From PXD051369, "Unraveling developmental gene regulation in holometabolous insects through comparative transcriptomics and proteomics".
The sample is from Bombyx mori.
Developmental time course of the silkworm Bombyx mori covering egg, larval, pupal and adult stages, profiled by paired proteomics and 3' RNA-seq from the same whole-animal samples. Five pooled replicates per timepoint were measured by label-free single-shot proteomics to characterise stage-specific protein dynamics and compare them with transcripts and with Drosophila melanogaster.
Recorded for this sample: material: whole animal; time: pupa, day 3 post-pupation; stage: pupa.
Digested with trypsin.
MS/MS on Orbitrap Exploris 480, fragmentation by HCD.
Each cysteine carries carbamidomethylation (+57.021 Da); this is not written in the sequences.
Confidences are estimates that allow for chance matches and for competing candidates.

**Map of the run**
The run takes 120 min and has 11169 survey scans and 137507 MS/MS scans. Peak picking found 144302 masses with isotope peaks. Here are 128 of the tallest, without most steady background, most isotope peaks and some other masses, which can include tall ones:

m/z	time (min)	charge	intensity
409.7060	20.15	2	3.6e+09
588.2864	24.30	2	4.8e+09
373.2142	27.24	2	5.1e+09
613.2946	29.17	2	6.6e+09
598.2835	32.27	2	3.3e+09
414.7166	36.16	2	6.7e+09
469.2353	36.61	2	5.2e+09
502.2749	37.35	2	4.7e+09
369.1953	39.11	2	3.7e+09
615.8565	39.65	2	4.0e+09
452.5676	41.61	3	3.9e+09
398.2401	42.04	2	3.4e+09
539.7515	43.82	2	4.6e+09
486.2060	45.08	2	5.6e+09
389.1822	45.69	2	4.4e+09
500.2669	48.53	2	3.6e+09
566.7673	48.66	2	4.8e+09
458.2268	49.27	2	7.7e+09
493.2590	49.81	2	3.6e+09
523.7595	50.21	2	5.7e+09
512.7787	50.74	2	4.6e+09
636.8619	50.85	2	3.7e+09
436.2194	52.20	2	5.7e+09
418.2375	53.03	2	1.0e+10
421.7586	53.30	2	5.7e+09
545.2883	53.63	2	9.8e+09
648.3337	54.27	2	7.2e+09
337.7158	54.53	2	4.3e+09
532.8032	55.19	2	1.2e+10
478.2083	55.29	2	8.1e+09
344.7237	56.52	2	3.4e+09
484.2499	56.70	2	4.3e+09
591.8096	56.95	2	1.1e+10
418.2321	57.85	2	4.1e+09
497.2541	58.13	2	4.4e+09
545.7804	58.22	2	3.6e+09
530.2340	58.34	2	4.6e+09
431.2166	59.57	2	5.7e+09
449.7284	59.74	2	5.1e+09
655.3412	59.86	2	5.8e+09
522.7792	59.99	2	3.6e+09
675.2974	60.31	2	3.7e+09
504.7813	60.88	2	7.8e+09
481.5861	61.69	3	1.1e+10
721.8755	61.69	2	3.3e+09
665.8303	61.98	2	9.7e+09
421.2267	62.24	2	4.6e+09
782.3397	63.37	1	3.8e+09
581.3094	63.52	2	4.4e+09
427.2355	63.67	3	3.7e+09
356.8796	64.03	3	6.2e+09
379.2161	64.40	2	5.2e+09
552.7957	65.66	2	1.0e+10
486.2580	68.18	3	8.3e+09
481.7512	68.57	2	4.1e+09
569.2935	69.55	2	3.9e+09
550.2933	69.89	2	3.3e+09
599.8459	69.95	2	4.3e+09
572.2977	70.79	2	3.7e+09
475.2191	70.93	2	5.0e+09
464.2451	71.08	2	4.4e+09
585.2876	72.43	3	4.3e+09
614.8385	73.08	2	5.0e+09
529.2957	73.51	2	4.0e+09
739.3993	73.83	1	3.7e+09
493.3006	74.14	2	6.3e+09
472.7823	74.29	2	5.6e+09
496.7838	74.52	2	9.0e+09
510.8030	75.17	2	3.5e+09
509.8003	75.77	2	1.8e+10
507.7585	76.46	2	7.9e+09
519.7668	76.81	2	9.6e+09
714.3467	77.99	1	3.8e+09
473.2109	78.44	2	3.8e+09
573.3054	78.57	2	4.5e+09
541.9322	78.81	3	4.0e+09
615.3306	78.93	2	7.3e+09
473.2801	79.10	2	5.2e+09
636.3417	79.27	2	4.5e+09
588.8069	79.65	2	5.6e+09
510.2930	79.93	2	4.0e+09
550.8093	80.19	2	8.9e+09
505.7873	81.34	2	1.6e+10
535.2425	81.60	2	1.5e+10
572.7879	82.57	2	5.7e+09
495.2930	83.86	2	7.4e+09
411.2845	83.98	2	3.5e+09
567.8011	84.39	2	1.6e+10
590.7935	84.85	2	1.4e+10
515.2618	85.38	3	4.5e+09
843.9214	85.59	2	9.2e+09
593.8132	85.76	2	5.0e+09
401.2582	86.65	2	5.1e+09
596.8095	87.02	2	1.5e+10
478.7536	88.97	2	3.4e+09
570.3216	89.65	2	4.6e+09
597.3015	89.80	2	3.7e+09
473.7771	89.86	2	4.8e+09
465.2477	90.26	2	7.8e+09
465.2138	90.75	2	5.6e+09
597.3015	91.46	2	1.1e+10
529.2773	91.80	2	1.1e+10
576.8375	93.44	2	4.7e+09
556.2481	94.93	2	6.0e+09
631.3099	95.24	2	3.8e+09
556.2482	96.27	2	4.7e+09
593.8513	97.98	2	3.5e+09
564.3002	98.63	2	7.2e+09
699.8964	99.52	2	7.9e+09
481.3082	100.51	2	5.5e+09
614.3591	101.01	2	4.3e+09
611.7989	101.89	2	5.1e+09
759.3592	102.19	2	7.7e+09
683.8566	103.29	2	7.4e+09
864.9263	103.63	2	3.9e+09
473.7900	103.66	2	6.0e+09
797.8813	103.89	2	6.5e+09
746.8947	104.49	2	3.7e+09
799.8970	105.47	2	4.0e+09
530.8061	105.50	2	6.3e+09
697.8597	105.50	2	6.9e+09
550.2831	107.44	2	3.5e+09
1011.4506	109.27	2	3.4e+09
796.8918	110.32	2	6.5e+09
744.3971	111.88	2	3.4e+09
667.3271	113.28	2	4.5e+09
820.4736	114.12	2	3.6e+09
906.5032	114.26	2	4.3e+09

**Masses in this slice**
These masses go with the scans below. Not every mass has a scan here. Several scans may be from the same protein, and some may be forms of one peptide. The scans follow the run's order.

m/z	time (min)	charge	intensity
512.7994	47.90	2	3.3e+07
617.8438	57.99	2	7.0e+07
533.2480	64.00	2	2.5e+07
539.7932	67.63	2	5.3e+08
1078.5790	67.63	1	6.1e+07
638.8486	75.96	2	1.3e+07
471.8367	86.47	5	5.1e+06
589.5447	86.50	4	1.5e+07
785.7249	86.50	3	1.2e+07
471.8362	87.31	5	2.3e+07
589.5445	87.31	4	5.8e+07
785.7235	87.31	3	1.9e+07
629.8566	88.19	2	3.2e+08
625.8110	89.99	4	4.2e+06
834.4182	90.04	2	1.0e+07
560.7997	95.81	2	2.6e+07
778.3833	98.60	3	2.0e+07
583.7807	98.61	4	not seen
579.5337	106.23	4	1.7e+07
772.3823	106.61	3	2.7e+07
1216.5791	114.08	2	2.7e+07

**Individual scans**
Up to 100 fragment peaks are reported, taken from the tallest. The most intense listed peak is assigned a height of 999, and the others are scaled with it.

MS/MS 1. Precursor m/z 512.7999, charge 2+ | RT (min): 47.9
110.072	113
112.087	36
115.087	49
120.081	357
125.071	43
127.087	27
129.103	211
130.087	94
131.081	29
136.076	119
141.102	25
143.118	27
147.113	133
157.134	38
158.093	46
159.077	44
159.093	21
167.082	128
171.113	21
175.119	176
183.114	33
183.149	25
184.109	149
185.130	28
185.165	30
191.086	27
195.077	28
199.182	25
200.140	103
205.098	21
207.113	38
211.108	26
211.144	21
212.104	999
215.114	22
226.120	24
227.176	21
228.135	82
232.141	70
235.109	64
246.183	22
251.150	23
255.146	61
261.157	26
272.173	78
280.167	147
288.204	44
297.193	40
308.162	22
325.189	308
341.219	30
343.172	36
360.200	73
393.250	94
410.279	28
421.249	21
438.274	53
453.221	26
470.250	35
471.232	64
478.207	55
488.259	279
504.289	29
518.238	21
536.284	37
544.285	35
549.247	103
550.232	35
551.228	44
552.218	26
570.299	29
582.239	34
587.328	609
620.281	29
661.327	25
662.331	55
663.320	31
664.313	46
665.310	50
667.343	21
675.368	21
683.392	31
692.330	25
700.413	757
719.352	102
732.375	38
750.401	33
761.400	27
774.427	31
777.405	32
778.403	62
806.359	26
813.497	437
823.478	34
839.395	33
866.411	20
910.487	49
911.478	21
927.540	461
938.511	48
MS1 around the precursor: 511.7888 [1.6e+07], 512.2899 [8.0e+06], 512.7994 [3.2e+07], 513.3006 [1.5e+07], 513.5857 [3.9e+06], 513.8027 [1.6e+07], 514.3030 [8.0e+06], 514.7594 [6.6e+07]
Ions assigned: 175.119 -> y1 +R; 232.141 -> y2 +G; 360.200 -> y3 +Q; 488.259 -> y4 +Q; 587.328 -> y5 +V; 700.413 -> y6 +L; 813.497 -> y7 +I; 927.540 -> y8 +N; 212.104 -> b2 +PN; 325.189 -> b3 +I; 438.274 -> b4 +L; 158.093 -> y1-NH3; 215.114 -> y2-NH3; 343.172 -> y3-NH3; 470.250 -> y4-H2O; 471.232 -> y4-NH3; 570.299 -> y5-NH3; 683.392 -> y6-NH3; 195.077 -> b2-NH3; 308.162 -> b3-NH3; 421.249 -> b4-NH3; 184.109 -> a2; 297.193 -> a3; 410.279 -> a4; 504.289 -> p-NH3²⁺; 199.182 -> int. IL-CO; 200.140 -> int. NI-CO; 227.176 -> int. IL; 228.135 -> int. NI; 341.219 -> int. NIL; 112.087 -> imm(R-NH3)
Top candidate: PNILVQQGR (99%)
From: Carboxylic ester hydrolase (JHE, Q8WSJ5)

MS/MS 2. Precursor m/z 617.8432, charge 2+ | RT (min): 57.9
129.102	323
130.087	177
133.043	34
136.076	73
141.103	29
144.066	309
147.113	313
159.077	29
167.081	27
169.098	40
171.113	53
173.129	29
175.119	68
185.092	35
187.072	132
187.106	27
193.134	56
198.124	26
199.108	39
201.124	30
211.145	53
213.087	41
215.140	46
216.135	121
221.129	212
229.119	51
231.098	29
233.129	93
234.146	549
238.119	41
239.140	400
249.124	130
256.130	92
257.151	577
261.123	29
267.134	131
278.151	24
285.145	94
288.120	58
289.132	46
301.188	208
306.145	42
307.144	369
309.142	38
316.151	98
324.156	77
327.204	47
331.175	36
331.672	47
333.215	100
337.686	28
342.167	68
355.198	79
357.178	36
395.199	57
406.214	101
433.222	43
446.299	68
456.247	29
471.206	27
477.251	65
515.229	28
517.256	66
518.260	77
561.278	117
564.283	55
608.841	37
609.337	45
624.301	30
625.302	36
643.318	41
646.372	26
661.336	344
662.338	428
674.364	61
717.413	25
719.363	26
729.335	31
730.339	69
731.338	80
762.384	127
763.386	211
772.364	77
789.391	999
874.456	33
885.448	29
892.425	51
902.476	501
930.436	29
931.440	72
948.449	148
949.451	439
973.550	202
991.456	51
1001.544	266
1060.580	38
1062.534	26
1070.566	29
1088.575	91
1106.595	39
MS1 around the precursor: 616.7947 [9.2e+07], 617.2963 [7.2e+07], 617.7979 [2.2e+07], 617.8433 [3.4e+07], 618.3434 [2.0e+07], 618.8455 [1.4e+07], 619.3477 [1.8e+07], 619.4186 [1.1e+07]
Ions assigned: 147.113 -> y1 +K; 234.146 -> y2 +S; 333.215 -> y3 +V; 446.299 -> y4 +I; 433.222 -> b3 +RFE; 561.278 -> b4 +Q; 674.364 -> b5 +I; 337.686 -> b5²⁺; 789.391 -> b6 +D; 395.199 -> b6²⁺; 902.476 -> b7 +I; 1001.544 -> b8 +V; 1088.575 -> b9 +S; 129.102 -> y1-H2O; 130.087 -> y1-NH3; 216.135 -> y2-H2O; 1060.580 -> y9-H2O; 772.364 -> b6-NH3; 885.448 -> b7-NH3; 1070.566 -> b9-H2O; 646.372 -> a5; 973.550 -> a8; 608.841 -> p-H2O²⁺; 609.337 -> p-NH3²⁺; 357.178 -> int. QID; 518.260 -> int. FEQI
Top candidate: RFEQIDIVSK (99%)
From: Carboxylic ester hydrolase (JHE, Q8WSJ5)

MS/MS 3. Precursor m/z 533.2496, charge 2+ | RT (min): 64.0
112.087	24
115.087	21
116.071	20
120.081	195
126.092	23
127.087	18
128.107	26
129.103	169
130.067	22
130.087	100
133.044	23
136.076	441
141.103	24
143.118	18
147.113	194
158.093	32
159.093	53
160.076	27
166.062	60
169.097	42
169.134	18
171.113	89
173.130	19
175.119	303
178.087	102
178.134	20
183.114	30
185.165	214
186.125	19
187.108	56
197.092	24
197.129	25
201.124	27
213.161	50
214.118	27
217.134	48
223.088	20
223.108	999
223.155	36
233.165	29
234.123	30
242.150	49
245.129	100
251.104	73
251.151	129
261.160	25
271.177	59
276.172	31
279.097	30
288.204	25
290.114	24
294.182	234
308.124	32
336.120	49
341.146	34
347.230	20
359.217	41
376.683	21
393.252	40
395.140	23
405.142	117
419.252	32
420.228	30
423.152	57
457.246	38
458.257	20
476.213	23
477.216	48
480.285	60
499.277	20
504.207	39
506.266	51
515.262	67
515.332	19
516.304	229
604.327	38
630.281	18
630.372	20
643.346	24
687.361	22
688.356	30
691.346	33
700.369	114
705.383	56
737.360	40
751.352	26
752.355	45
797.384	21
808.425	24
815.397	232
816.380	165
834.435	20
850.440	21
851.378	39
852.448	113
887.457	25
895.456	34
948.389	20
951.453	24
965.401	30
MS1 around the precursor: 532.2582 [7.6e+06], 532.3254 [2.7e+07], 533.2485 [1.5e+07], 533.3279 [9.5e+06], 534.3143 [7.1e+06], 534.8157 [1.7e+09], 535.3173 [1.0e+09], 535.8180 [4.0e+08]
Ions assigned: 147.113 -> y1 +K; 294.182 -> y2 +F; 393.252 -> y3 +V; 480.285 -> y4 +S; 643.346 -> y5 +Y; 700.369 -> y6 +G; 815.397 -> y7 +D; 251.104 -> b2 +SY; 423.152 -> b4 +DG; 129.103 -> y1-H2O; 130.087 -> y1-NH3; 276.172 -> y2-H2O; 797.384 -> y7-H2O; 405.142 -> b4-H2O; 223.108 -> a2; 169.097 -> int. SV-H2O; 187.108 -> int. SV; 279.097 -> int. YD; 290.114 -> int. GYS-H2O; 308.124 -> int. GYS; 336.120 -> int. YDG; 120.081 -> imm(F); 136.076 -> imm(Y)
Top candidate: SYDGYSVFK (99%)
From: Carboxylic ester hydrolase (JHE, Q8WSJ5)

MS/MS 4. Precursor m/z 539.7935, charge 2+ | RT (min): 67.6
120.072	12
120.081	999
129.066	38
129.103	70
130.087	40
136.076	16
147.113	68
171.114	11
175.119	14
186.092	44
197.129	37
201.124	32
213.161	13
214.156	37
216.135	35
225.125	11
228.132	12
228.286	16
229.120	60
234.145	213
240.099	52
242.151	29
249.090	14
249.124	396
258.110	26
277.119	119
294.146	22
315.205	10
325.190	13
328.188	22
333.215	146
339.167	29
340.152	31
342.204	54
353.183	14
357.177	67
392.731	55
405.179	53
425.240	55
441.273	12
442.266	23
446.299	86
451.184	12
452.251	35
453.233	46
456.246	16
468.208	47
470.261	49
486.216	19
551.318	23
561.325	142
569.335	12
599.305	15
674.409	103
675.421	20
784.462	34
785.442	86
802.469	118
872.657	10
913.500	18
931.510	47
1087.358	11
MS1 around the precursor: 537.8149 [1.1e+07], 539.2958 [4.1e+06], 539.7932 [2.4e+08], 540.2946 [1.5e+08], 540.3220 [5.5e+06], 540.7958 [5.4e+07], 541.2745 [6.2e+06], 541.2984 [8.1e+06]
Against scan 2, the neutral mass is about 156.10 Da lighter. The peaks in common include that scan's y1, y2, y3 and y4. Moved by the same mass: that scan's b3 to 277.119 (b2 here), b4 to 405.179 (b3 here).
Ions assigned: 147.113 -> y1 +K; 234.145 -> y2 +S; 333.215 -> y3 +V; 446.299 -> y4 +I; 561.325 -> y5 +D; 674.409 -> y6 +I; 802.469 -> y7 +Q; 931.510 -> y8 +E; 277.119 -> b2 +FE; 405.179 -> b3 +Q; 129.103 -> y1-H2O; 130.087 -> y1-NH3; 216.135 -> y2-H2O; 315.205 -> y3-H2O; 784.462 -> y7-H2O; 785.442 -> y7-NH3; 392.731 -> y7-H2O²⁺; 913.500 -> y8-H2O; 249.124 -> a2; 201.124 -> int. ID-CO; 213.161 -> int. IV; 214.156 -> int. QI-CO; 229.120 -> int. ID; 240.099 -> int. EQ-H2O; 242.151 -> int. QI; 258.110 -> int. EQ; 328.188 -> int. DIV; 342.204 -> int. IDI; 357.177 -> int. QID; 441.273 -> int. IDIV; 470.261 -> int. QIDI; 120.081 -> imm(F)
Top candidate: FEQIDIVSK (99%)
From: Carboxylic ester hydrolase (JHE, Q8WSJ5)

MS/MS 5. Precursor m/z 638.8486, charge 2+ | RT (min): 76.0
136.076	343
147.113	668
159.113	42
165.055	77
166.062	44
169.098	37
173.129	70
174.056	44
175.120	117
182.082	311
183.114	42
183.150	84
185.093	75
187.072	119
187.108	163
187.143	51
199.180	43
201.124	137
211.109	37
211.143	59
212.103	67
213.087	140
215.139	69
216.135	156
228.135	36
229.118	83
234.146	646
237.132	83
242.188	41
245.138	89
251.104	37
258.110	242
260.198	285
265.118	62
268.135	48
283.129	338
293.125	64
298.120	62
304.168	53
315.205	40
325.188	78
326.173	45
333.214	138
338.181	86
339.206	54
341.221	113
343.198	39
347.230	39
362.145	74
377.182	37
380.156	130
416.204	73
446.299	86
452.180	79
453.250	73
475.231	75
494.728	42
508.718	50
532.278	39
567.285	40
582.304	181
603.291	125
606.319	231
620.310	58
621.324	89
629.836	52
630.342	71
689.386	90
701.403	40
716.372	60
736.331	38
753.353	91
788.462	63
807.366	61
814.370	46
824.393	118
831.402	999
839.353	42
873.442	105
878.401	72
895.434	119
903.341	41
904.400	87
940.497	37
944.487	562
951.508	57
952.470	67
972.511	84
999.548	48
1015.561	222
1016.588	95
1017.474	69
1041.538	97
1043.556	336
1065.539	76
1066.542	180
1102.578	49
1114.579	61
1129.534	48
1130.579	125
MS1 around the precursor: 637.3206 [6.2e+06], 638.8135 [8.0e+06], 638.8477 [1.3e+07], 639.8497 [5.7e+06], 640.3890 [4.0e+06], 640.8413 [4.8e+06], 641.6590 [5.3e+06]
Compared with scan 2, the neutral mass is about 42.01 Da heavier. Recurring here: scan 2's y1, y2, y3 and y4. Shifted by that mass, divided by the ion's charge: that scan's b3 to 475.231, b4 to 603.291, b5 to 716.372, b6 to 831.402, b6²⁺ to 416.204.
Ions assigned: 147.113 -> y1 +K; 234.146 -> y2 +S; 333.214 -> y3 +V; 446.299 -> y4 +I; 475.231 -> b3 +(ac)-RFE; 603.291 -> b4 +Q; 716.372 -> b5 +I; 831.402 -> b6 +D; 416.204 -> b6²⁺; 944.487 -> b7 +I; 1043.556 -> b8 +V; 1130.579 -> b9 +S; 216.135 -> y2-H2O; 315.205 -> y3-H2O; 814.370 -> b6-NH3; 1015.561 -> a8; 630.342 -> p-NH3²⁺
Top candidate: (ac)-RFEQIDIVSK (55%)
From: Carboxylic ester hydrolase (JHE, Q8WSJ5), if the peptide is right

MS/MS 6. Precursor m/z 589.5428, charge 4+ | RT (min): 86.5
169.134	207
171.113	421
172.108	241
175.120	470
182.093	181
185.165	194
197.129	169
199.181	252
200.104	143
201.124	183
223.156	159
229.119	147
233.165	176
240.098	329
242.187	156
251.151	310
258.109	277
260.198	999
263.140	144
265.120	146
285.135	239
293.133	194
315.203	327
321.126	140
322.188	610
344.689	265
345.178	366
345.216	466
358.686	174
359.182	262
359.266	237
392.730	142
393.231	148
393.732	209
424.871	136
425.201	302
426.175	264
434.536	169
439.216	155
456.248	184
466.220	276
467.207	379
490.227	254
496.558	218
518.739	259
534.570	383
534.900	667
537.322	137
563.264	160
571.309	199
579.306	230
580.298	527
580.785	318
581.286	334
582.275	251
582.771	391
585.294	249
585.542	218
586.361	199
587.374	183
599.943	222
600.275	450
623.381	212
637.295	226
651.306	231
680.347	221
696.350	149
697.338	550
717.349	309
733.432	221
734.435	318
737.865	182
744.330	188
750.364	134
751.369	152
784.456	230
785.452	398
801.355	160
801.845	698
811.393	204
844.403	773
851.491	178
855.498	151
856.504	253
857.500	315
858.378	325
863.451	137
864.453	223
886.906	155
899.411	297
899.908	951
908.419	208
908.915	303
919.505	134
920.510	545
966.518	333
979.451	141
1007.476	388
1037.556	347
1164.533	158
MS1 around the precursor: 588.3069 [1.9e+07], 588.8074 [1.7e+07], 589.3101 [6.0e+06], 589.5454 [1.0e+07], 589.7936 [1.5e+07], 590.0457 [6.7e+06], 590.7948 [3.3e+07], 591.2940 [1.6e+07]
Ions assigned: 260.198 -> y2 +LK; 359.266 -> y3 +V; 623.381 -> y5 +TY; 851.491 -> y7 +DL; 966.518 -> y8 +D; 1037.556 -> y9 +A; 680.347 -> y13²⁺; 737.865 -> y14²⁺ +N(deam); 811.393 -> y15²⁺ +F; 200.104 -> b2 +QA; 242.187 -> y2-H2O; 182.093 -> b2-H2O; 466.220 -> b4-H2O; 467.207 -> b4-NH3; 579.306 -> b5-H2O; 717.349 -> b6-NH3; 358.686 -> b6-H2O²⁺; 359.182 -> b6-NH3²⁺; 979.451 -> b8-NH3; 490.227 -> b8-NH3²⁺; 518.739 -> b9-NH3²⁺; 1164.533 -> b11-NH3; 582.275 -> b11-H2O²⁺; 582.771 -> b11-NH3²⁺; 744.330 -> b14-NH3²⁺; 801.355 -> b15-H2O²⁺; 801.845 -> b15-NH3²⁺; 858.378 -> b16-NH3²⁺; 908.419 -> b17-H2O²⁺; 908.915 -> b17-NH3²⁺; 172.108 -> a2; 585.294 -> p-NH3⁴⁺; 585.542 -> p-NH3⁴⁺ isotope
Top candidate: QAFHLHFN(deam)GAGHADDLTYVLK (98%)
From: Carboxylic ester hydrolase (JHE, Q8WSJ5)

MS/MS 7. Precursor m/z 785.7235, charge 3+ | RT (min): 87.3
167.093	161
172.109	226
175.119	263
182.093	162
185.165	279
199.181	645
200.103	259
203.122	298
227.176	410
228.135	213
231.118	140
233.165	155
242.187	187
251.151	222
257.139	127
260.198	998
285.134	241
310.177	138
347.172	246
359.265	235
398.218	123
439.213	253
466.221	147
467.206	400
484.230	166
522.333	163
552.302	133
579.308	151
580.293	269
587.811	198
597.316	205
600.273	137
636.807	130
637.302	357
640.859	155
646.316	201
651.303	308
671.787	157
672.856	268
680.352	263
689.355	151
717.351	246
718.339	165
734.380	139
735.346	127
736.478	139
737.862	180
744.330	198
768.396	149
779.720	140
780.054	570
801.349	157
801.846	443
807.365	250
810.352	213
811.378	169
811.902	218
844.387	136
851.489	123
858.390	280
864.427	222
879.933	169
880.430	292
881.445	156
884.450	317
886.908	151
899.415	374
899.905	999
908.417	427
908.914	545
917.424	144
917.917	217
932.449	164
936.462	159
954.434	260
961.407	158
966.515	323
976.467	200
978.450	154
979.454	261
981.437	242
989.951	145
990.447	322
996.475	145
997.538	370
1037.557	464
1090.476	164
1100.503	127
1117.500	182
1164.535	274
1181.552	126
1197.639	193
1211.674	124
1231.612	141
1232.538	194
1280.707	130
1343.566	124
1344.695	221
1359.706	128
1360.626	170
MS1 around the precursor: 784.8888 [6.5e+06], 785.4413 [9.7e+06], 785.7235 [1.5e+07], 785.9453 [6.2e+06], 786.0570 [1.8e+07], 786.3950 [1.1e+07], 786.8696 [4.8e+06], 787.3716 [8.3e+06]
Same neutral mass as scan 6, at another charge. The peaks in common include that scan's b2, y2, y3, y7, y8, y9, y13²⁺ and y14²⁺.
Ions assigned: 260.198 -> y2 +LK; 359.265 -> y3 +V; 522.333 -> y4 +Y; 851.489 -> y7 +DLT; 966.515 -> y8 +D; 1037.557 -> y9 +A; 587.811 -> y10²⁺ +H; 1359.706 -> y13 +GAG; 680.352 -> y13²⁺; 737.862 -> y14²⁺ +N(deam); 879.933 -> y16²⁺ +HF; 936.462 -> y17²⁺ +L; 200.103 -> b2 +QA; 347.172 -> b3 +F; 484.230 -> b4 +H; 597.316 -> b5 +L; 734.380 -> b6 +H; 881.445 -> b7 +F; 996.475 -> b8 +N(deam); 1181.552 -> b11 +GAG; 810.352 -> b15²⁺; 917.424 -> b17²⁺ +LT; 242.187 -> y2-H2O; 182.093 -> b2-H2O; 466.221 -> b4-H2O; 467.206 -> b4-NH3; 579.308 -> b5-H2O; 580.293 -> b5-NH3; 717.351 -> b6-NH3; 864.427 -> b7-NH3; 978.450 -> b8-H2O; 979.454 -> b8-NH3; 1164.535 -> b11-NH3; 651.303 -> b12-NH3²⁺; 744.330 -> b14-NH3²⁺; 801.349 -> b15-H2O²⁺; 801.846 -> b15-NH3²⁺; 858.390 -> b16-NH3²⁺; 908.417 -> b17-H2O²⁺; 908.914 -> b17-NH3²⁺; 989.951 -> b18-H2O²⁺; 990.447 -> b18-NH3²⁺; 172.109 -> a2; 779.720 -> p-H2O³⁺; 780.054 -> p-NH3³⁺; 251.151 -> int. HL; 257.139 -> int. FH-CO; 285.134 -> int. FH; 398.218 -> int. FHL; 880.430 -> y16²⁺ isotope
Top candidate: QAFHLHFN(deam)GAGHADDLTYVLK (99%)
From: Carboxylic ester hydrolase (JHE, Q8WSJ5)

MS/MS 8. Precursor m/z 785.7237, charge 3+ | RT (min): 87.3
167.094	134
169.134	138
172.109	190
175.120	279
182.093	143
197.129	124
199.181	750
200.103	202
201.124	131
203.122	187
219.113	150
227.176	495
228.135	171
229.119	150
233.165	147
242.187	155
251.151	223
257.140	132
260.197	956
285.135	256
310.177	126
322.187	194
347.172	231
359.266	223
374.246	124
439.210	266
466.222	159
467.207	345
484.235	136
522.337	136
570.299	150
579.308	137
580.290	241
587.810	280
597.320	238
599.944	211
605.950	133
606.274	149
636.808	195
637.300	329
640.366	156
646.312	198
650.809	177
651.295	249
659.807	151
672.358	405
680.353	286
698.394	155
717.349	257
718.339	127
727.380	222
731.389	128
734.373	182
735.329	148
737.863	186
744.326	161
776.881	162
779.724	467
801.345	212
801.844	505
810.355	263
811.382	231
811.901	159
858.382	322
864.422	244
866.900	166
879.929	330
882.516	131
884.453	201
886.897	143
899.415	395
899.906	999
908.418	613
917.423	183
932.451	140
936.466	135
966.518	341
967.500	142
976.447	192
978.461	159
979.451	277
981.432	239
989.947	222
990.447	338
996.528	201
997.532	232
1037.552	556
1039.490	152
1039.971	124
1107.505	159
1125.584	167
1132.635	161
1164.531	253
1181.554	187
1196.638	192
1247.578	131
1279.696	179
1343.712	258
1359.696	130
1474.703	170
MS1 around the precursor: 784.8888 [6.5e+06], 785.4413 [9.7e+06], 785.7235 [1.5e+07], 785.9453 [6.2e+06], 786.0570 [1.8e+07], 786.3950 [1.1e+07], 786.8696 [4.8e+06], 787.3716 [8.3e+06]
The same precursor as scan 7 and at about the same time. Shared peaks include scan 7's y8, y9, y10²⁺, y13, y13²⁺, y14²⁺, y16²⁺ and y17²⁺.
Ions assigned: 260.197 -> y2 +LK; 359.266 -> y3 +V; 522.337 -> y4 +Y; 966.518 -> y8; 1037.552 -> y9 +A; 587.810 -> y10²⁺ +H; 1359.696 -> y13 +GAG; 680.353 -> y13²⁺; 1474.703 -> y14 +N(deam); 737.863 -> y14²⁺; 879.929 -> y16²⁺ +HF; 936.466 -> y17²⁺ +L; 200.103 -> b2 +QA; 347.172 -> b3 +F; 484.235 -> b4 +H; 597.320 -> b5 +L; 734.373 -> b6 +H; 1181.554 -> b11; 659.807 -> b12²⁺ +H; 810.355 -> b15²⁺ +ADD; 866.900 -> b16²⁺ +L; 917.423 -> b17²⁺ +T; 242.187 -> y2-H2O; 182.093 -> b2-H2O; 466.222 -> b4-H2O; 467.207 -> b4-NH3; 579.308 -> b5-H2O; 580.290 -> b5-NH3; 717.349 -> b6-NH3; 864.422 -> b7-NH3; 978.461 -> b8-H2O; 979.451 -> b8-NH3; 1107.505 -> b10-NH3; 1164.531 -> b11-NH3; 650.809 -> b12-H2O²⁺; 651.295 -> b12-NH3²⁺; 744.326 -> b14-NH3²⁺; 801.345 -> b15-H2O²⁺; 801.844 -> b15-NH3²⁺; 858.382 -> b16-NH3²⁺; 908.418 -> b17-H2O²⁺; 989.947 -> b18-H2O²⁺; 990.447 -> b18-NH3²⁺; 1039.490 -> b19-H2O²⁺; 1039.971 -> b19-NH3²⁺; 172.109 -> a2; 779.724 -> p-H2O³⁺; 201.124 -> int. DL-CO; 219.113 -> int. AF; 229.119 -> int. DL; 251.151 -> int. HL; 257.140 -> int. FH-CO; 285.135 -> int. FH
Top candidate: QAFHLHFN(deam)GAGHADDLTYVLK (99%)
From: Carboxylic ester hydrolase (JHE, Q8WSJ5)

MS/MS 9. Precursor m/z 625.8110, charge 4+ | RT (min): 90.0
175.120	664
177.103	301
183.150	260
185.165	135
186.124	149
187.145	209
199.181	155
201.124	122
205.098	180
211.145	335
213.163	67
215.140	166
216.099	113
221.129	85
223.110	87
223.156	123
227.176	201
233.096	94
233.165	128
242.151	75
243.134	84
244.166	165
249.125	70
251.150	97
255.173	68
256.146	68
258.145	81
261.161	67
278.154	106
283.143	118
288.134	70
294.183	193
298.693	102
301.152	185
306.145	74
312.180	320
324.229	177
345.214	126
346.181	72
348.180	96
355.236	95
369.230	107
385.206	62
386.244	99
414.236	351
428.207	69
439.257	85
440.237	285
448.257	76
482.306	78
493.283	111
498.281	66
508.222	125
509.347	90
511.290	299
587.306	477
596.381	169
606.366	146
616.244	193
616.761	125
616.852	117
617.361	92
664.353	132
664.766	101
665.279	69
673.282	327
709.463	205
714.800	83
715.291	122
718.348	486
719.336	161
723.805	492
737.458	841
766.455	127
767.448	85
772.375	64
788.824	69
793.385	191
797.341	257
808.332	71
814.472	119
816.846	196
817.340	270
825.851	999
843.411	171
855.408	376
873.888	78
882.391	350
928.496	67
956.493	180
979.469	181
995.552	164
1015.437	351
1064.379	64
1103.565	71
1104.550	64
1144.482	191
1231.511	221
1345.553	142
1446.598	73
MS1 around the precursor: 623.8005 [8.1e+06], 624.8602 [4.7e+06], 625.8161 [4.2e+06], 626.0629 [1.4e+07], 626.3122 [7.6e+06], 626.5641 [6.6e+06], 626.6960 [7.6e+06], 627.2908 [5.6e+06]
Ions assigned: 175.120 -> y1 +R; 312.180 -> y2 +H; 440.237 -> y3 +Q; 587.306 -> y4 +F; 718.348 -> y5 +M; 855.408 -> y6 +H; 428.207 -> y6²⁺; 1015.437 -> y7 +C; 508.222 -> y7²⁺; 1144.482 -> y8 +E; 1231.511 -> y9 +S; 1345.553 -> y10 +N; 673.282 -> y10²⁺; 1446.598 -> y11 +T; 723.805 -> y11²⁺; 797.341 -> y12²⁺ +F; 825.851 -> y13²⁺ +G; 882.391 -> y14²⁺ +I; 772.375 -> y19³⁺; 186.124 -> b2 +GK; 301.152 -> b3 +D; 414.236 -> b4 +I; 511.290 -> b5 +P; 256.146 -> b5²⁺; 737.458 -> b7 +LI; 369.230 -> b7²⁺; 664.766 -> y10-NH3²⁺; 714.800 -> y11-H2O²⁺; 715.291 -> y11-NH3²⁺; 788.824 -> y12-NH3²⁺; 816.846 -> y13-H2O²⁺; 817.340 -> y13-NH3²⁺; 873.888 -> y14-NH3²⁺; 283.143 -> b3-H2O; 493.283 -> b5-H2O; 606.366 -> b6-H2O; 386.244 -> a4; 709.463 -> a7; 177.103 -> int. GF-CO; 183.150 -> int. IP-CO; 199.181 -> int. LI-CO; 205.098 -> int. GF; 211.145 -> int. IP; 216.099 -> int. TN; 221.129 -> int. FT-CO; 227.176 -> int. LI; 249.125 -> int. FT; 288.134 -> int. GFT-H2O; 306.145 -> int. GFT; 324.229 -> int. IPL; 439.257 -> int. DIPL
Top candidate: GKDIPLIIGFTNSECHMFQHR (99%)
From: Carboxylic ester hydrolase (JHE, Q8WSJ5)

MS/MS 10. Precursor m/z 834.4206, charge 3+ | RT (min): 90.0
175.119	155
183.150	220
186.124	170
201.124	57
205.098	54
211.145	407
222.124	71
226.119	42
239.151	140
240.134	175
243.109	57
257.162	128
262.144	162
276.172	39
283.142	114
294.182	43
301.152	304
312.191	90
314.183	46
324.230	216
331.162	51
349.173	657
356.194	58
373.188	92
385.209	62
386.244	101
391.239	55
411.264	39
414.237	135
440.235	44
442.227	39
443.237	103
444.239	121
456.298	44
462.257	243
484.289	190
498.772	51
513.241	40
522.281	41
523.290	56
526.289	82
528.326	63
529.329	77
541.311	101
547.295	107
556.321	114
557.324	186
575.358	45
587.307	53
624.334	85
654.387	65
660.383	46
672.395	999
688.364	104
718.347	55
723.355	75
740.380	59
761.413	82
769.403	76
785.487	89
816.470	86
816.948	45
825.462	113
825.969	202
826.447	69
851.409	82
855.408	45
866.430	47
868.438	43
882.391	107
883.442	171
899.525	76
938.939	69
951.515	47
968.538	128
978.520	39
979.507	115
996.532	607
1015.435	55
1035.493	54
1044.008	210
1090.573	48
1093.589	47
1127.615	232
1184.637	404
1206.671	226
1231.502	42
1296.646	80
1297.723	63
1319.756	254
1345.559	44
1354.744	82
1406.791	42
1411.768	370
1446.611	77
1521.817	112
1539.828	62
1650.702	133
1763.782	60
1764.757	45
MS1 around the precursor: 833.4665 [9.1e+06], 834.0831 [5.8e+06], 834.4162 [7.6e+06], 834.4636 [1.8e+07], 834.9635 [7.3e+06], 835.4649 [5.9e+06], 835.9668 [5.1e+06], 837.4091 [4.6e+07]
Ions assigned: 175.119 -> y1 +R; 440.235 -> y3 +QH; 587.307 -> y4 +F; 718.347 -> y5 +M; 855.408 -> y6 +H; 1015.435 -> y7 +C; 1231.502 -> y9 +SE; 1345.559 -> y10 +N; 1446.611 -> y11 +T; 1650.702 -> y13 +GF; 1763.782 -> y14 +I; 882.391 -> y14²⁺; 938.939 -> y15²⁺ +I; 1044.008 -> y17²⁺ +PL; 186.124 -> b2 +GK; 301.152 -> b3 +D; 414.237 -> b4 +I; 1035.493 -> y17-NH3²⁺; 283.142 -> b3-H2O; 883.442 -> b16-NH3²⁺; 386.244 -> a4
Top candidate: GKDIPLIIGFTNSECHMFQHR isolated at M+1 (90%)
From: Carboxylic ester hydrolase (JHE, Q8WSJ5)

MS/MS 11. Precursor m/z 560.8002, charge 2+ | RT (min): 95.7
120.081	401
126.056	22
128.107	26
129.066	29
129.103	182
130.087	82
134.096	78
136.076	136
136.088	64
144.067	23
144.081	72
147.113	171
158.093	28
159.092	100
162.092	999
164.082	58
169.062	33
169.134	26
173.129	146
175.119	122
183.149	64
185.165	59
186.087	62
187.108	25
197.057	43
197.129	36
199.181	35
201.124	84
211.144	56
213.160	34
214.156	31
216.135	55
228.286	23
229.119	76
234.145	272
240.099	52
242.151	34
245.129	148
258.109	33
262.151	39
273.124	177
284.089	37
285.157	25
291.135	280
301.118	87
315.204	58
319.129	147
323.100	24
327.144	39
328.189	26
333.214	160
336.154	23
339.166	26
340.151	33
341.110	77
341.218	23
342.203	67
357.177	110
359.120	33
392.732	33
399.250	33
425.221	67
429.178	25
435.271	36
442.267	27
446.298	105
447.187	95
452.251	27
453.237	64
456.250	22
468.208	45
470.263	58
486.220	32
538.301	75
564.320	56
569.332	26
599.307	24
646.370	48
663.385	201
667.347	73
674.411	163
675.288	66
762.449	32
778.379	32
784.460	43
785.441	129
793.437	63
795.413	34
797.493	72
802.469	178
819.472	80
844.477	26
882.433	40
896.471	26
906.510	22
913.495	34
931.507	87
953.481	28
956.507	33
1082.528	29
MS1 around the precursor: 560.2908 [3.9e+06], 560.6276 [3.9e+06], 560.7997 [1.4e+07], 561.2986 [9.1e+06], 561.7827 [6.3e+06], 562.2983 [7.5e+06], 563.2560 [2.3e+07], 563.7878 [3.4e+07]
Relative to scan 4, the neutral mass is about 42.01 Da heavier. The peaks in common include scan 4's y1, y2, y3, y4, y6, y7 and y8. Moved by the same mass: scan 4's b2 to 319.129, b3 to 447.187.
Ions assigned: 147.113 -> y1 +K; 234.145 -> y2 +S; 333.214 -> y3 +V; 446.298 -> y4 +I; 674.411 -> y6 +ID; 802.469 -> y7 +Q; 931.507 -> y8 +E; 319.129 -> b2 +(ac)-FE; 447.187 -> b3 +Q; 129.103 -> y1-H2O; 130.087 -> y1-NH3; 216.135 -> y2-H2O; 315.204 -> y3-H2O; 784.460 -> y7-H2O; 785.441 -> y7-NH3; 392.732 -> y7-H2O²⁺; 913.495 -> y8-H2O; 301.118 -> b2-H2O; 429.178 -> b3-H2O; 162.092 -> a1; 291.135 -> a2; 185.165 -> int. IV-CO; 187.108 -> int. VS; 201.124 -> int. ID-CO; 213.160 -> int. IV; 214.156 -> int. QI-CO; 229.119 -> int. ID; 240.099 -> int. EQ-H2O; 242.151 -> int. QI; 258.109 -> int. EQ; 328.189 -> int. DIV; 342.203 -> int. IDI; 357.177 -> int. QID; 470.263 -> int. QIDI; 486.220 -> int. EQID; 120.081 -> imm(F)
Top candidate: (ac)-FEQIDIVSK (80%)
From: Carboxylic ester hydrolase (JHE, Q8WSJ5), if the peptide is right

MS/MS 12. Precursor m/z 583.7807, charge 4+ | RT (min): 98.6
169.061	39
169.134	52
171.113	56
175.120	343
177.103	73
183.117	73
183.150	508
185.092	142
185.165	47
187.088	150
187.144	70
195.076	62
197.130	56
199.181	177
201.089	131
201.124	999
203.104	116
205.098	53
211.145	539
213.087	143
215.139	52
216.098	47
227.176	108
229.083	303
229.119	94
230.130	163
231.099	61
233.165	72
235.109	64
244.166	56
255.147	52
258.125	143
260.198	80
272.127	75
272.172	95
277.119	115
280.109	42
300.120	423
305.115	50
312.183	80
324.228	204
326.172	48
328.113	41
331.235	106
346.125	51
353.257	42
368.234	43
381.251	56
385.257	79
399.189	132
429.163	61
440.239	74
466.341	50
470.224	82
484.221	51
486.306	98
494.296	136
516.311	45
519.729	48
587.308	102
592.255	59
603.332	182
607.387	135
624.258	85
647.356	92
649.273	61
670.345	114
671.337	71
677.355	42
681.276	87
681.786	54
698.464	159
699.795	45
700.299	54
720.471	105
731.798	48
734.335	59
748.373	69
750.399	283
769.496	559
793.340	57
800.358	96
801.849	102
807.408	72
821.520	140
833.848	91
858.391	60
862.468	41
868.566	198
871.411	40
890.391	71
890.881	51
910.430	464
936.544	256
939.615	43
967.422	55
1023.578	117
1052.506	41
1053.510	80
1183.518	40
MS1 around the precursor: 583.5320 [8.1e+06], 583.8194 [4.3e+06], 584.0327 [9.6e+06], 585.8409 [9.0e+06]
Ions assigned: 175.120 -> y1 +R; 312.183 -> y2 +H; 440.239 -> y3 +Q; 587.308 -> y4 +F; 734.335 -> y5 +M(ox); 871.411 -> y6 +H; 624.258 -> y9²⁺ +SEC; 681.276 -> y10²⁺ +N; 731.798 -> y11²⁺ +T; 833.848 -> y13²⁺ +GF; 890.391 -> y14²⁺ +I; 229.119 -> b2 +DI; 326.172 -> b3 +P; 670.345 -> y5-CH4SO; 807.408 -> y6-CH4SO; 1183.518 -> y9-CH4SO; 592.255 -> y9-CH4SO²⁺; 801.849 -> y13-CH4SO²⁺; 858.391 -> y14-CH4SO²⁺; 201.124 -> a2
Top candidate: DIPLIIGFTNSECHM(ox)FQHR isolated at M+1 (98%)
From: Carboxylic ester hydrolase (JHE, Q8WSJ5)

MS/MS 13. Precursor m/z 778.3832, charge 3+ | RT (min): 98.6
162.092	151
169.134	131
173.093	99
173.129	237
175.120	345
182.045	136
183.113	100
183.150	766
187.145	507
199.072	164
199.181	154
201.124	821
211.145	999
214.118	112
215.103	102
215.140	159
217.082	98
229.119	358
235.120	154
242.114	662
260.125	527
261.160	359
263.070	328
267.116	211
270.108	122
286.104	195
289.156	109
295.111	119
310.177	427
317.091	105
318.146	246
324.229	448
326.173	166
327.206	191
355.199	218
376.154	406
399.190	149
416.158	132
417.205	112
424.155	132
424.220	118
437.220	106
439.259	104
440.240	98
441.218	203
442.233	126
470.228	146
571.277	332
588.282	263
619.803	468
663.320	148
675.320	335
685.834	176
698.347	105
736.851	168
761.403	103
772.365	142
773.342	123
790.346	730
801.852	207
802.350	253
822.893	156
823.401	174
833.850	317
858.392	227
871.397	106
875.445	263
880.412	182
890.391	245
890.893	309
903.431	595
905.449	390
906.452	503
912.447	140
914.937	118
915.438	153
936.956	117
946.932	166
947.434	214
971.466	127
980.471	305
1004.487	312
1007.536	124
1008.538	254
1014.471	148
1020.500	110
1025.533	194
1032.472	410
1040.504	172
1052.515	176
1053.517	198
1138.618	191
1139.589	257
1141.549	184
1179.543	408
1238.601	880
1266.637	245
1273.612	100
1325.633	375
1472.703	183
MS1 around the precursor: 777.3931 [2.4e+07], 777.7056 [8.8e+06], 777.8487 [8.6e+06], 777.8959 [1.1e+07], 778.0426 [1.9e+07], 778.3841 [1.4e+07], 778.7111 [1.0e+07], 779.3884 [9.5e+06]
Ions assigned: 175.120 -> y1 +R; 440.240 -> y3 +QH; 871.397 -> y6 +HM(ox)F; 833.850 -> y13²⁺; 890.391 -> y14²⁺ +I; 946.932 -> y15²⁺ +I; 229.119 -> b2 +DI; 326.173 -> b3 +P; 439.259 -> b4 +L; 801.852 -> y13-CH4SO²⁺; 858.392 -> y14-CH4SO²⁺; 914.937 -> y15-CH4SO²⁺; 201.124 -> a2; 802.350 -> y13-CH4SO²⁺ isotope; 890.893 -> y14²⁺ isotope; 915.438 -> y15-CH4SO²⁺ isotope; 947.434 -> y15²⁺ isotope
Top candidate: DIPLIIGFTNSECHM(ox)FQHR isolated at M+2 (70%)
From: Carboxylic ester hydrolase (JHE, Q8WSJ5), if the peptide is right

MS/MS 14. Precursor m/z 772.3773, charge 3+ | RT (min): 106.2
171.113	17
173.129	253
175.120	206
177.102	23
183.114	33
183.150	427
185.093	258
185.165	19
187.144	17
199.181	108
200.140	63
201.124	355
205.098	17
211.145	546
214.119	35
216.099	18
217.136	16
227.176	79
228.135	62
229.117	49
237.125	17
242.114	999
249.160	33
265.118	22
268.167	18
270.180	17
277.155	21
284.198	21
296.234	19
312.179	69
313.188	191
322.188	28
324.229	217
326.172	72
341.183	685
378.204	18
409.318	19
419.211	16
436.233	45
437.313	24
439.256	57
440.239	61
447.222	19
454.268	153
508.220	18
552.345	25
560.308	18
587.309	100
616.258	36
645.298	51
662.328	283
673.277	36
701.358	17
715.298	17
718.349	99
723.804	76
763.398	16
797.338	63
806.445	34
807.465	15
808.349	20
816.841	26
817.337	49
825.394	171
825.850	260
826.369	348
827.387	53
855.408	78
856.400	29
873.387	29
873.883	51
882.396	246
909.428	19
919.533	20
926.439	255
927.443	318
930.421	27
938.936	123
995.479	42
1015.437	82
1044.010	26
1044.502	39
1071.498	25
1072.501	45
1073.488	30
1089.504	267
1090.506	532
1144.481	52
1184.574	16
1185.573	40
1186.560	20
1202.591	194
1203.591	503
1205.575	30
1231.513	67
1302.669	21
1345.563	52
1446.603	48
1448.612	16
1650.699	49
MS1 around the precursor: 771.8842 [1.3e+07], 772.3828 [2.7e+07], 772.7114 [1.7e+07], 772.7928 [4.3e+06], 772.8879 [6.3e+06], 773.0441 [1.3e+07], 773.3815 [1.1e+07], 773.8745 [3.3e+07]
Relative to scan 9, the neutral mass is about 185.10 Da lighter. The peaks in common include that scan's y9, y10, y10²⁺, y11, y11²⁺, y12²⁺, y13²⁺ and y14²⁺. Shifted by that mass: that scan's b7 to 552.345 (b5 here).
Ions assigned: 175.120 -> y1 +R; 312.179 -> y2 +H; 440.239 -> y3 +Q; 587.309 -> y4 +F; 718.349 -> y5 +M; 855.408 -> y6 +H; 1015.437 -> y7 +C; 508.220 -> y7²⁺; 1144.481 -> y8 +E; 1231.513 -> y9 +S; 616.258 -> y9²⁺; 1345.563 -> y10 +N; 673.277 -> y10²⁺; 1446.603 -> y11 +T; 723.804 -> y11²⁺; 797.338 -> y12²⁺ +F; 1650.699 -> y13 +G; 825.850 -> y13²⁺; 882.396 -> y14²⁺ +I; 938.936 -> y15²⁺ +I; 995.479 -> y16²⁺ +L; 1044.010 -> y17²⁺ +P; 229.117 -> b2 +DI; 326.172 -> b3 +P; 439.256 -> b4 +L; 552.345 -> b5 +I; 715.298 -> y11-NH3²⁺; 816.841 -> y13-H2O²⁺; 817.337 -> y13-NH3²⁺; 873.387 -> y14-H2O²⁺; 873.883 -> y14-NH3²⁺; 930.421 -> y15-NH3²⁺; 856.400 -> b15-NH3²⁺; 201.124 -> a2; 284.198 -> int. IIG; 324.229 -> int. IPL; 437.313 -> int. IPLI
Top candidate: DIPLIIGFTNSECHMFQHR (99%)
From: Carboxylic ester hydrolase (JHE, Q8WSJ5)

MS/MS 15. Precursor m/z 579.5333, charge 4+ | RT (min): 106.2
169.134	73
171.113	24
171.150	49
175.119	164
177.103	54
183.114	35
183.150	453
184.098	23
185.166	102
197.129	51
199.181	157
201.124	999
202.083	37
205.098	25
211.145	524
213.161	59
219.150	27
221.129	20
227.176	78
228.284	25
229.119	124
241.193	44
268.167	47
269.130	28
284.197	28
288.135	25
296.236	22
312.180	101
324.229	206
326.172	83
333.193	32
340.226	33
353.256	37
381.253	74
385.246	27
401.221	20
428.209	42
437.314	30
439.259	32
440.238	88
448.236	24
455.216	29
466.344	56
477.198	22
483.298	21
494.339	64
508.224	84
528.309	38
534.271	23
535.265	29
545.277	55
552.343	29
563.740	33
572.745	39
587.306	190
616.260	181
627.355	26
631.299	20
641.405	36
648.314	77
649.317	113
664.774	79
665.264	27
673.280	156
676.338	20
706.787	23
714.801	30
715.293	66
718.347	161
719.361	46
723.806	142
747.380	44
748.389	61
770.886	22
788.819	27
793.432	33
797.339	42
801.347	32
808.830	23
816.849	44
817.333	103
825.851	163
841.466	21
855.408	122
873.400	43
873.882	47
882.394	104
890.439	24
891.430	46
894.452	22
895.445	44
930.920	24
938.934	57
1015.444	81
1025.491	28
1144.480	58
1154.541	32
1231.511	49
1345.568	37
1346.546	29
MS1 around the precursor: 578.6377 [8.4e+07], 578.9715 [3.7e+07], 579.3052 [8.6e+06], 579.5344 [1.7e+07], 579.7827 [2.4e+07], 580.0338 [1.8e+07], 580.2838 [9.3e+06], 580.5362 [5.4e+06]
Same neutral mass as scan 14, in a different charge state and at about the same time. The peaks in common include scan 14's y9²⁺, y10, y10²⁺, y11²⁺, y12²⁺, y13²⁺, y14²⁺ and y15²⁺.
Ions assigned: 175.119 -> y1 +R; 312.180 -> y2 +H; 440.238 -> y3 +Q; 587.306 -> y4 +F; 718.347 -> y5 +M; 855.408 -> y6 +H; 428.209 -> y6²⁺; 1015.444 -> y7 +C; 508.224 -> y7²⁺; 1144.480 -> y8 +E; 572.745 -> y8²⁺; 1231.511 -> y9 +S; 616.260 -> y9²⁺; 1345.568 -> y10 +N; 673.280 -> y10²⁺; 723.806 -> y11²⁺ +T; 797.339 -> y12²⁺ +F; 825.851 -> y13²⁺ +G; 882.394 -> y14²⁺ +I; 938.934 -> y15²⁺ +I; 229.119 -> b2 +DI; 326.172 -> b3 +P; 439.259 -> b4 +L; 552.343 -> b5 +I; 563.740 -> y8-H2O²⁺; 664.774 -> y10-NH3²⁺; 714.801 -> y11-H2O²⁺; 715.293 -> y11-NH3²⁺; 788.819 -> y12-NH3²⁺; 816.849 -> y13-H2O²⁺; 817.333 -> y13-NH3²⁺; 873.882 -> y14-NH3²⁺; 201.124 -> a2; 171.113 -> int. IG; 177.103 -> int. GF-CO; 183.150 -> int. IP-CO; 199.181 -> int. LI-CO; 202.083 -> int. NS; 205.098 -> int. GF; 211.145 -> int. IP; 227.176 -> int. LI; 324.229 -> int. IPL; 437.314 -> int. IPLI; 641.405 -> int. PLIIGF
Top candidate: DIPLIIGFTNSECHMFQHR (99%)
From: Carboxylic ester hydrolase (JHE, Q8WSJ5)
Further peaks fit a co-eluting peptide: VLATPVEEFVNSNWK, charge 3, m/z 578.30; its peaks: 213.161 -> b2; 284.197 -> b3; 333.193 -> y2; 385.246 -> b4; 534.271 -> y4; 648.314 -> y5; 747.380 -> y6; 894.452 -> y7

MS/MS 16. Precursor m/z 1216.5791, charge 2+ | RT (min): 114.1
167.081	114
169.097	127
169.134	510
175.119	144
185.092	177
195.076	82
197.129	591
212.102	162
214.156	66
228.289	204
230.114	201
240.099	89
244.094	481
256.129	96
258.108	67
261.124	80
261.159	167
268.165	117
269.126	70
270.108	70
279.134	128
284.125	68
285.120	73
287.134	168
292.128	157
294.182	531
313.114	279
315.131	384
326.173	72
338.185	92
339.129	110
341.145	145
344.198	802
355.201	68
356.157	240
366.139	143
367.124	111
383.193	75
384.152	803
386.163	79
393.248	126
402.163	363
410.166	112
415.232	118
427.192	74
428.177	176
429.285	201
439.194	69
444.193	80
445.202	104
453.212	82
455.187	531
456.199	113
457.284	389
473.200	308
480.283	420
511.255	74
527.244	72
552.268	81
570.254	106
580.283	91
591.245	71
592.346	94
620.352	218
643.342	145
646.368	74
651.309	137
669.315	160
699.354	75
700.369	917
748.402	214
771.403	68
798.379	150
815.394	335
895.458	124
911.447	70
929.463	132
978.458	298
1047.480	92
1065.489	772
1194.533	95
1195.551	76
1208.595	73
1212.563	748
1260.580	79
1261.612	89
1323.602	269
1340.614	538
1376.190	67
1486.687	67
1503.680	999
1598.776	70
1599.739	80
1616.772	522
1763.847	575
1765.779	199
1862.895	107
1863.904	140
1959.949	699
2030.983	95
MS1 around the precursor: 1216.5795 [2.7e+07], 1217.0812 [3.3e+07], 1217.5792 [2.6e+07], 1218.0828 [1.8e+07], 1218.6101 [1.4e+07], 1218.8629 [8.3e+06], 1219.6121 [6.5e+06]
Relative to scan 3, the neutral mass is about 1366.66 Da heavier. Recurring here: that scan's y2, y3, y4, y5, y6 and y7.
Ions assigned: 294.182 -> y2 +FK; 393.248 -> y3 +V; 480.283 -> y4 +S; 643.342 -> y5 +Y; 700.369 -> y6 +G; 815.394 -> y7 +D; 978.458 -> y8 +Y; 1065.489 -> y9 +S; 1212.563 -> y10 +F; 1340.614 -> y11 +Q; 1503.680 -> y12 +Y; 1616.772 -> y13 +L; 1763.847 -> y14 +F; 1862.895 -> y15 +V; 1959.949 -> y16 +P; 2030.983 -> y17 +A; 230.114 -> b3 +SAA; 287.134 -> b4 +G; 402.163 -> b5 +D; 473.200 -> b6 +A; 570.254 -> b7 +P; 669.315 -> b8 +V; 929.463 -> b10 +FL; 1047.480 -> y9-H2O; 1194.533 -> y10-H2O; 1195.551 -> y10-NH3; 1323.602 -> y11-NH3; 1598.776 -> y13-H2O; 212.102 -> b3-H2O; 269.126 -> b4-H2O; 384.152 -> b5-H2O; 455.187 -> b6-H2O; 651.309 -> b8-H2O; 798.379 -> b9-H2O; 911.447 -> b10-H2O; 1599.739 -> b15-H2O; 445.202 -> a6; 169.097 -> int. AP; 169.134 -> int. PV-CO; 197.129 -> int. PV; 244.094 -> int. AGD; 261.159 -> int. FL; 268.165 -> int. APV; 284.125 -> int. DAP; 292.128 -> int. YQ; 315.131 -> int. AAGD; 341.145 -> int. GDAP; 344.198 -> int. PVF; 383.193 -> int. DAPV; 415.232 -> int. APVF; 439.194 -> int. YQF; 457.284 -> int. PVFL; 748.402 -> int. PVFLYQ; 1863.904 -> y15 isotope
Top candidate: SAAGDAPVFLYQFSYDGYSVFK (99%)
From: Carboxylic ester hydrolase (JHE, Q8WSJ5)

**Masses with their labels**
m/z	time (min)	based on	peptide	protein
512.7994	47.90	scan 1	PNILVQQGR	JHE
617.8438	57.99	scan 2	RFEQIDIVSK	JHE
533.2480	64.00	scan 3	SYDGYSVFK	JHE
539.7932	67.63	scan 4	FEQIDIVSK	JHE
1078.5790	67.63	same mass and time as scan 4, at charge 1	FEQIDIVSK	JHE
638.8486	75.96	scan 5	(ac)-RFEQIDIVSK (uncertain)	JHE, if the peptide is right
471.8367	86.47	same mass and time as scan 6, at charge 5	QAFHLHFN(deam)GAGHADDLTYVLK	JHE
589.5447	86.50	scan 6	QAFHLHFN(deam)GAGHADDLTYVLK	JHE
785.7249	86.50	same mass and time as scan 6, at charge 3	QAFHLHFN(deam)GAGHADDLTYVLK	JHE
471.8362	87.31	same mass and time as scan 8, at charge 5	QAFHLHFN(deam)GAGHADDLTYVLK	JHE
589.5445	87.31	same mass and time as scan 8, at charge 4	QAFHLHFN(deam)GAGHADDLTYVLK	JHE
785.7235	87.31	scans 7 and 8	QAFHLHFN(deam)GAGHADDLTYVLK	JHE
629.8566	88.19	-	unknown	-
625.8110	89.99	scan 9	GKDIPLIIGFTNSECHMFQHR	JHE
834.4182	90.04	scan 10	GKDIPLIIGFTNSECHMFQHR isolated at M+1	JHE
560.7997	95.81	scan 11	(ac)-FEQIDIVSK (uncertain)	JHE, if the peptide is right
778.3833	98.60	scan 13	DIPLIIGFTNSECHM(ox)FQHR isolated at M+2 (uncertain)	JHE, if the peptide is right
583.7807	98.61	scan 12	DIPLIIGFTNSECHM(ox)FQHR isolated at M+1	JHE
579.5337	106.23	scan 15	DIPLIIGFTNSECHMFQHR	JHE
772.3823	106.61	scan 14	DIPLIIGFTNSECHMFQHR	JHE
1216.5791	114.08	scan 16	SAAGDAPVFLYQFSYDGYSVFK	JHE

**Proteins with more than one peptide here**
- Scans 1, 2, 3, 4, 6, 7, 8, 9, 10, 12, 14, 15 and 16: 8 peptides of Carboxylic ester hydrolase (JHE, Q8WSJ5). These scans cover residues 337-375 and 439-481 of its 570 residues. Scans 5, 11 and 13 may belong here too.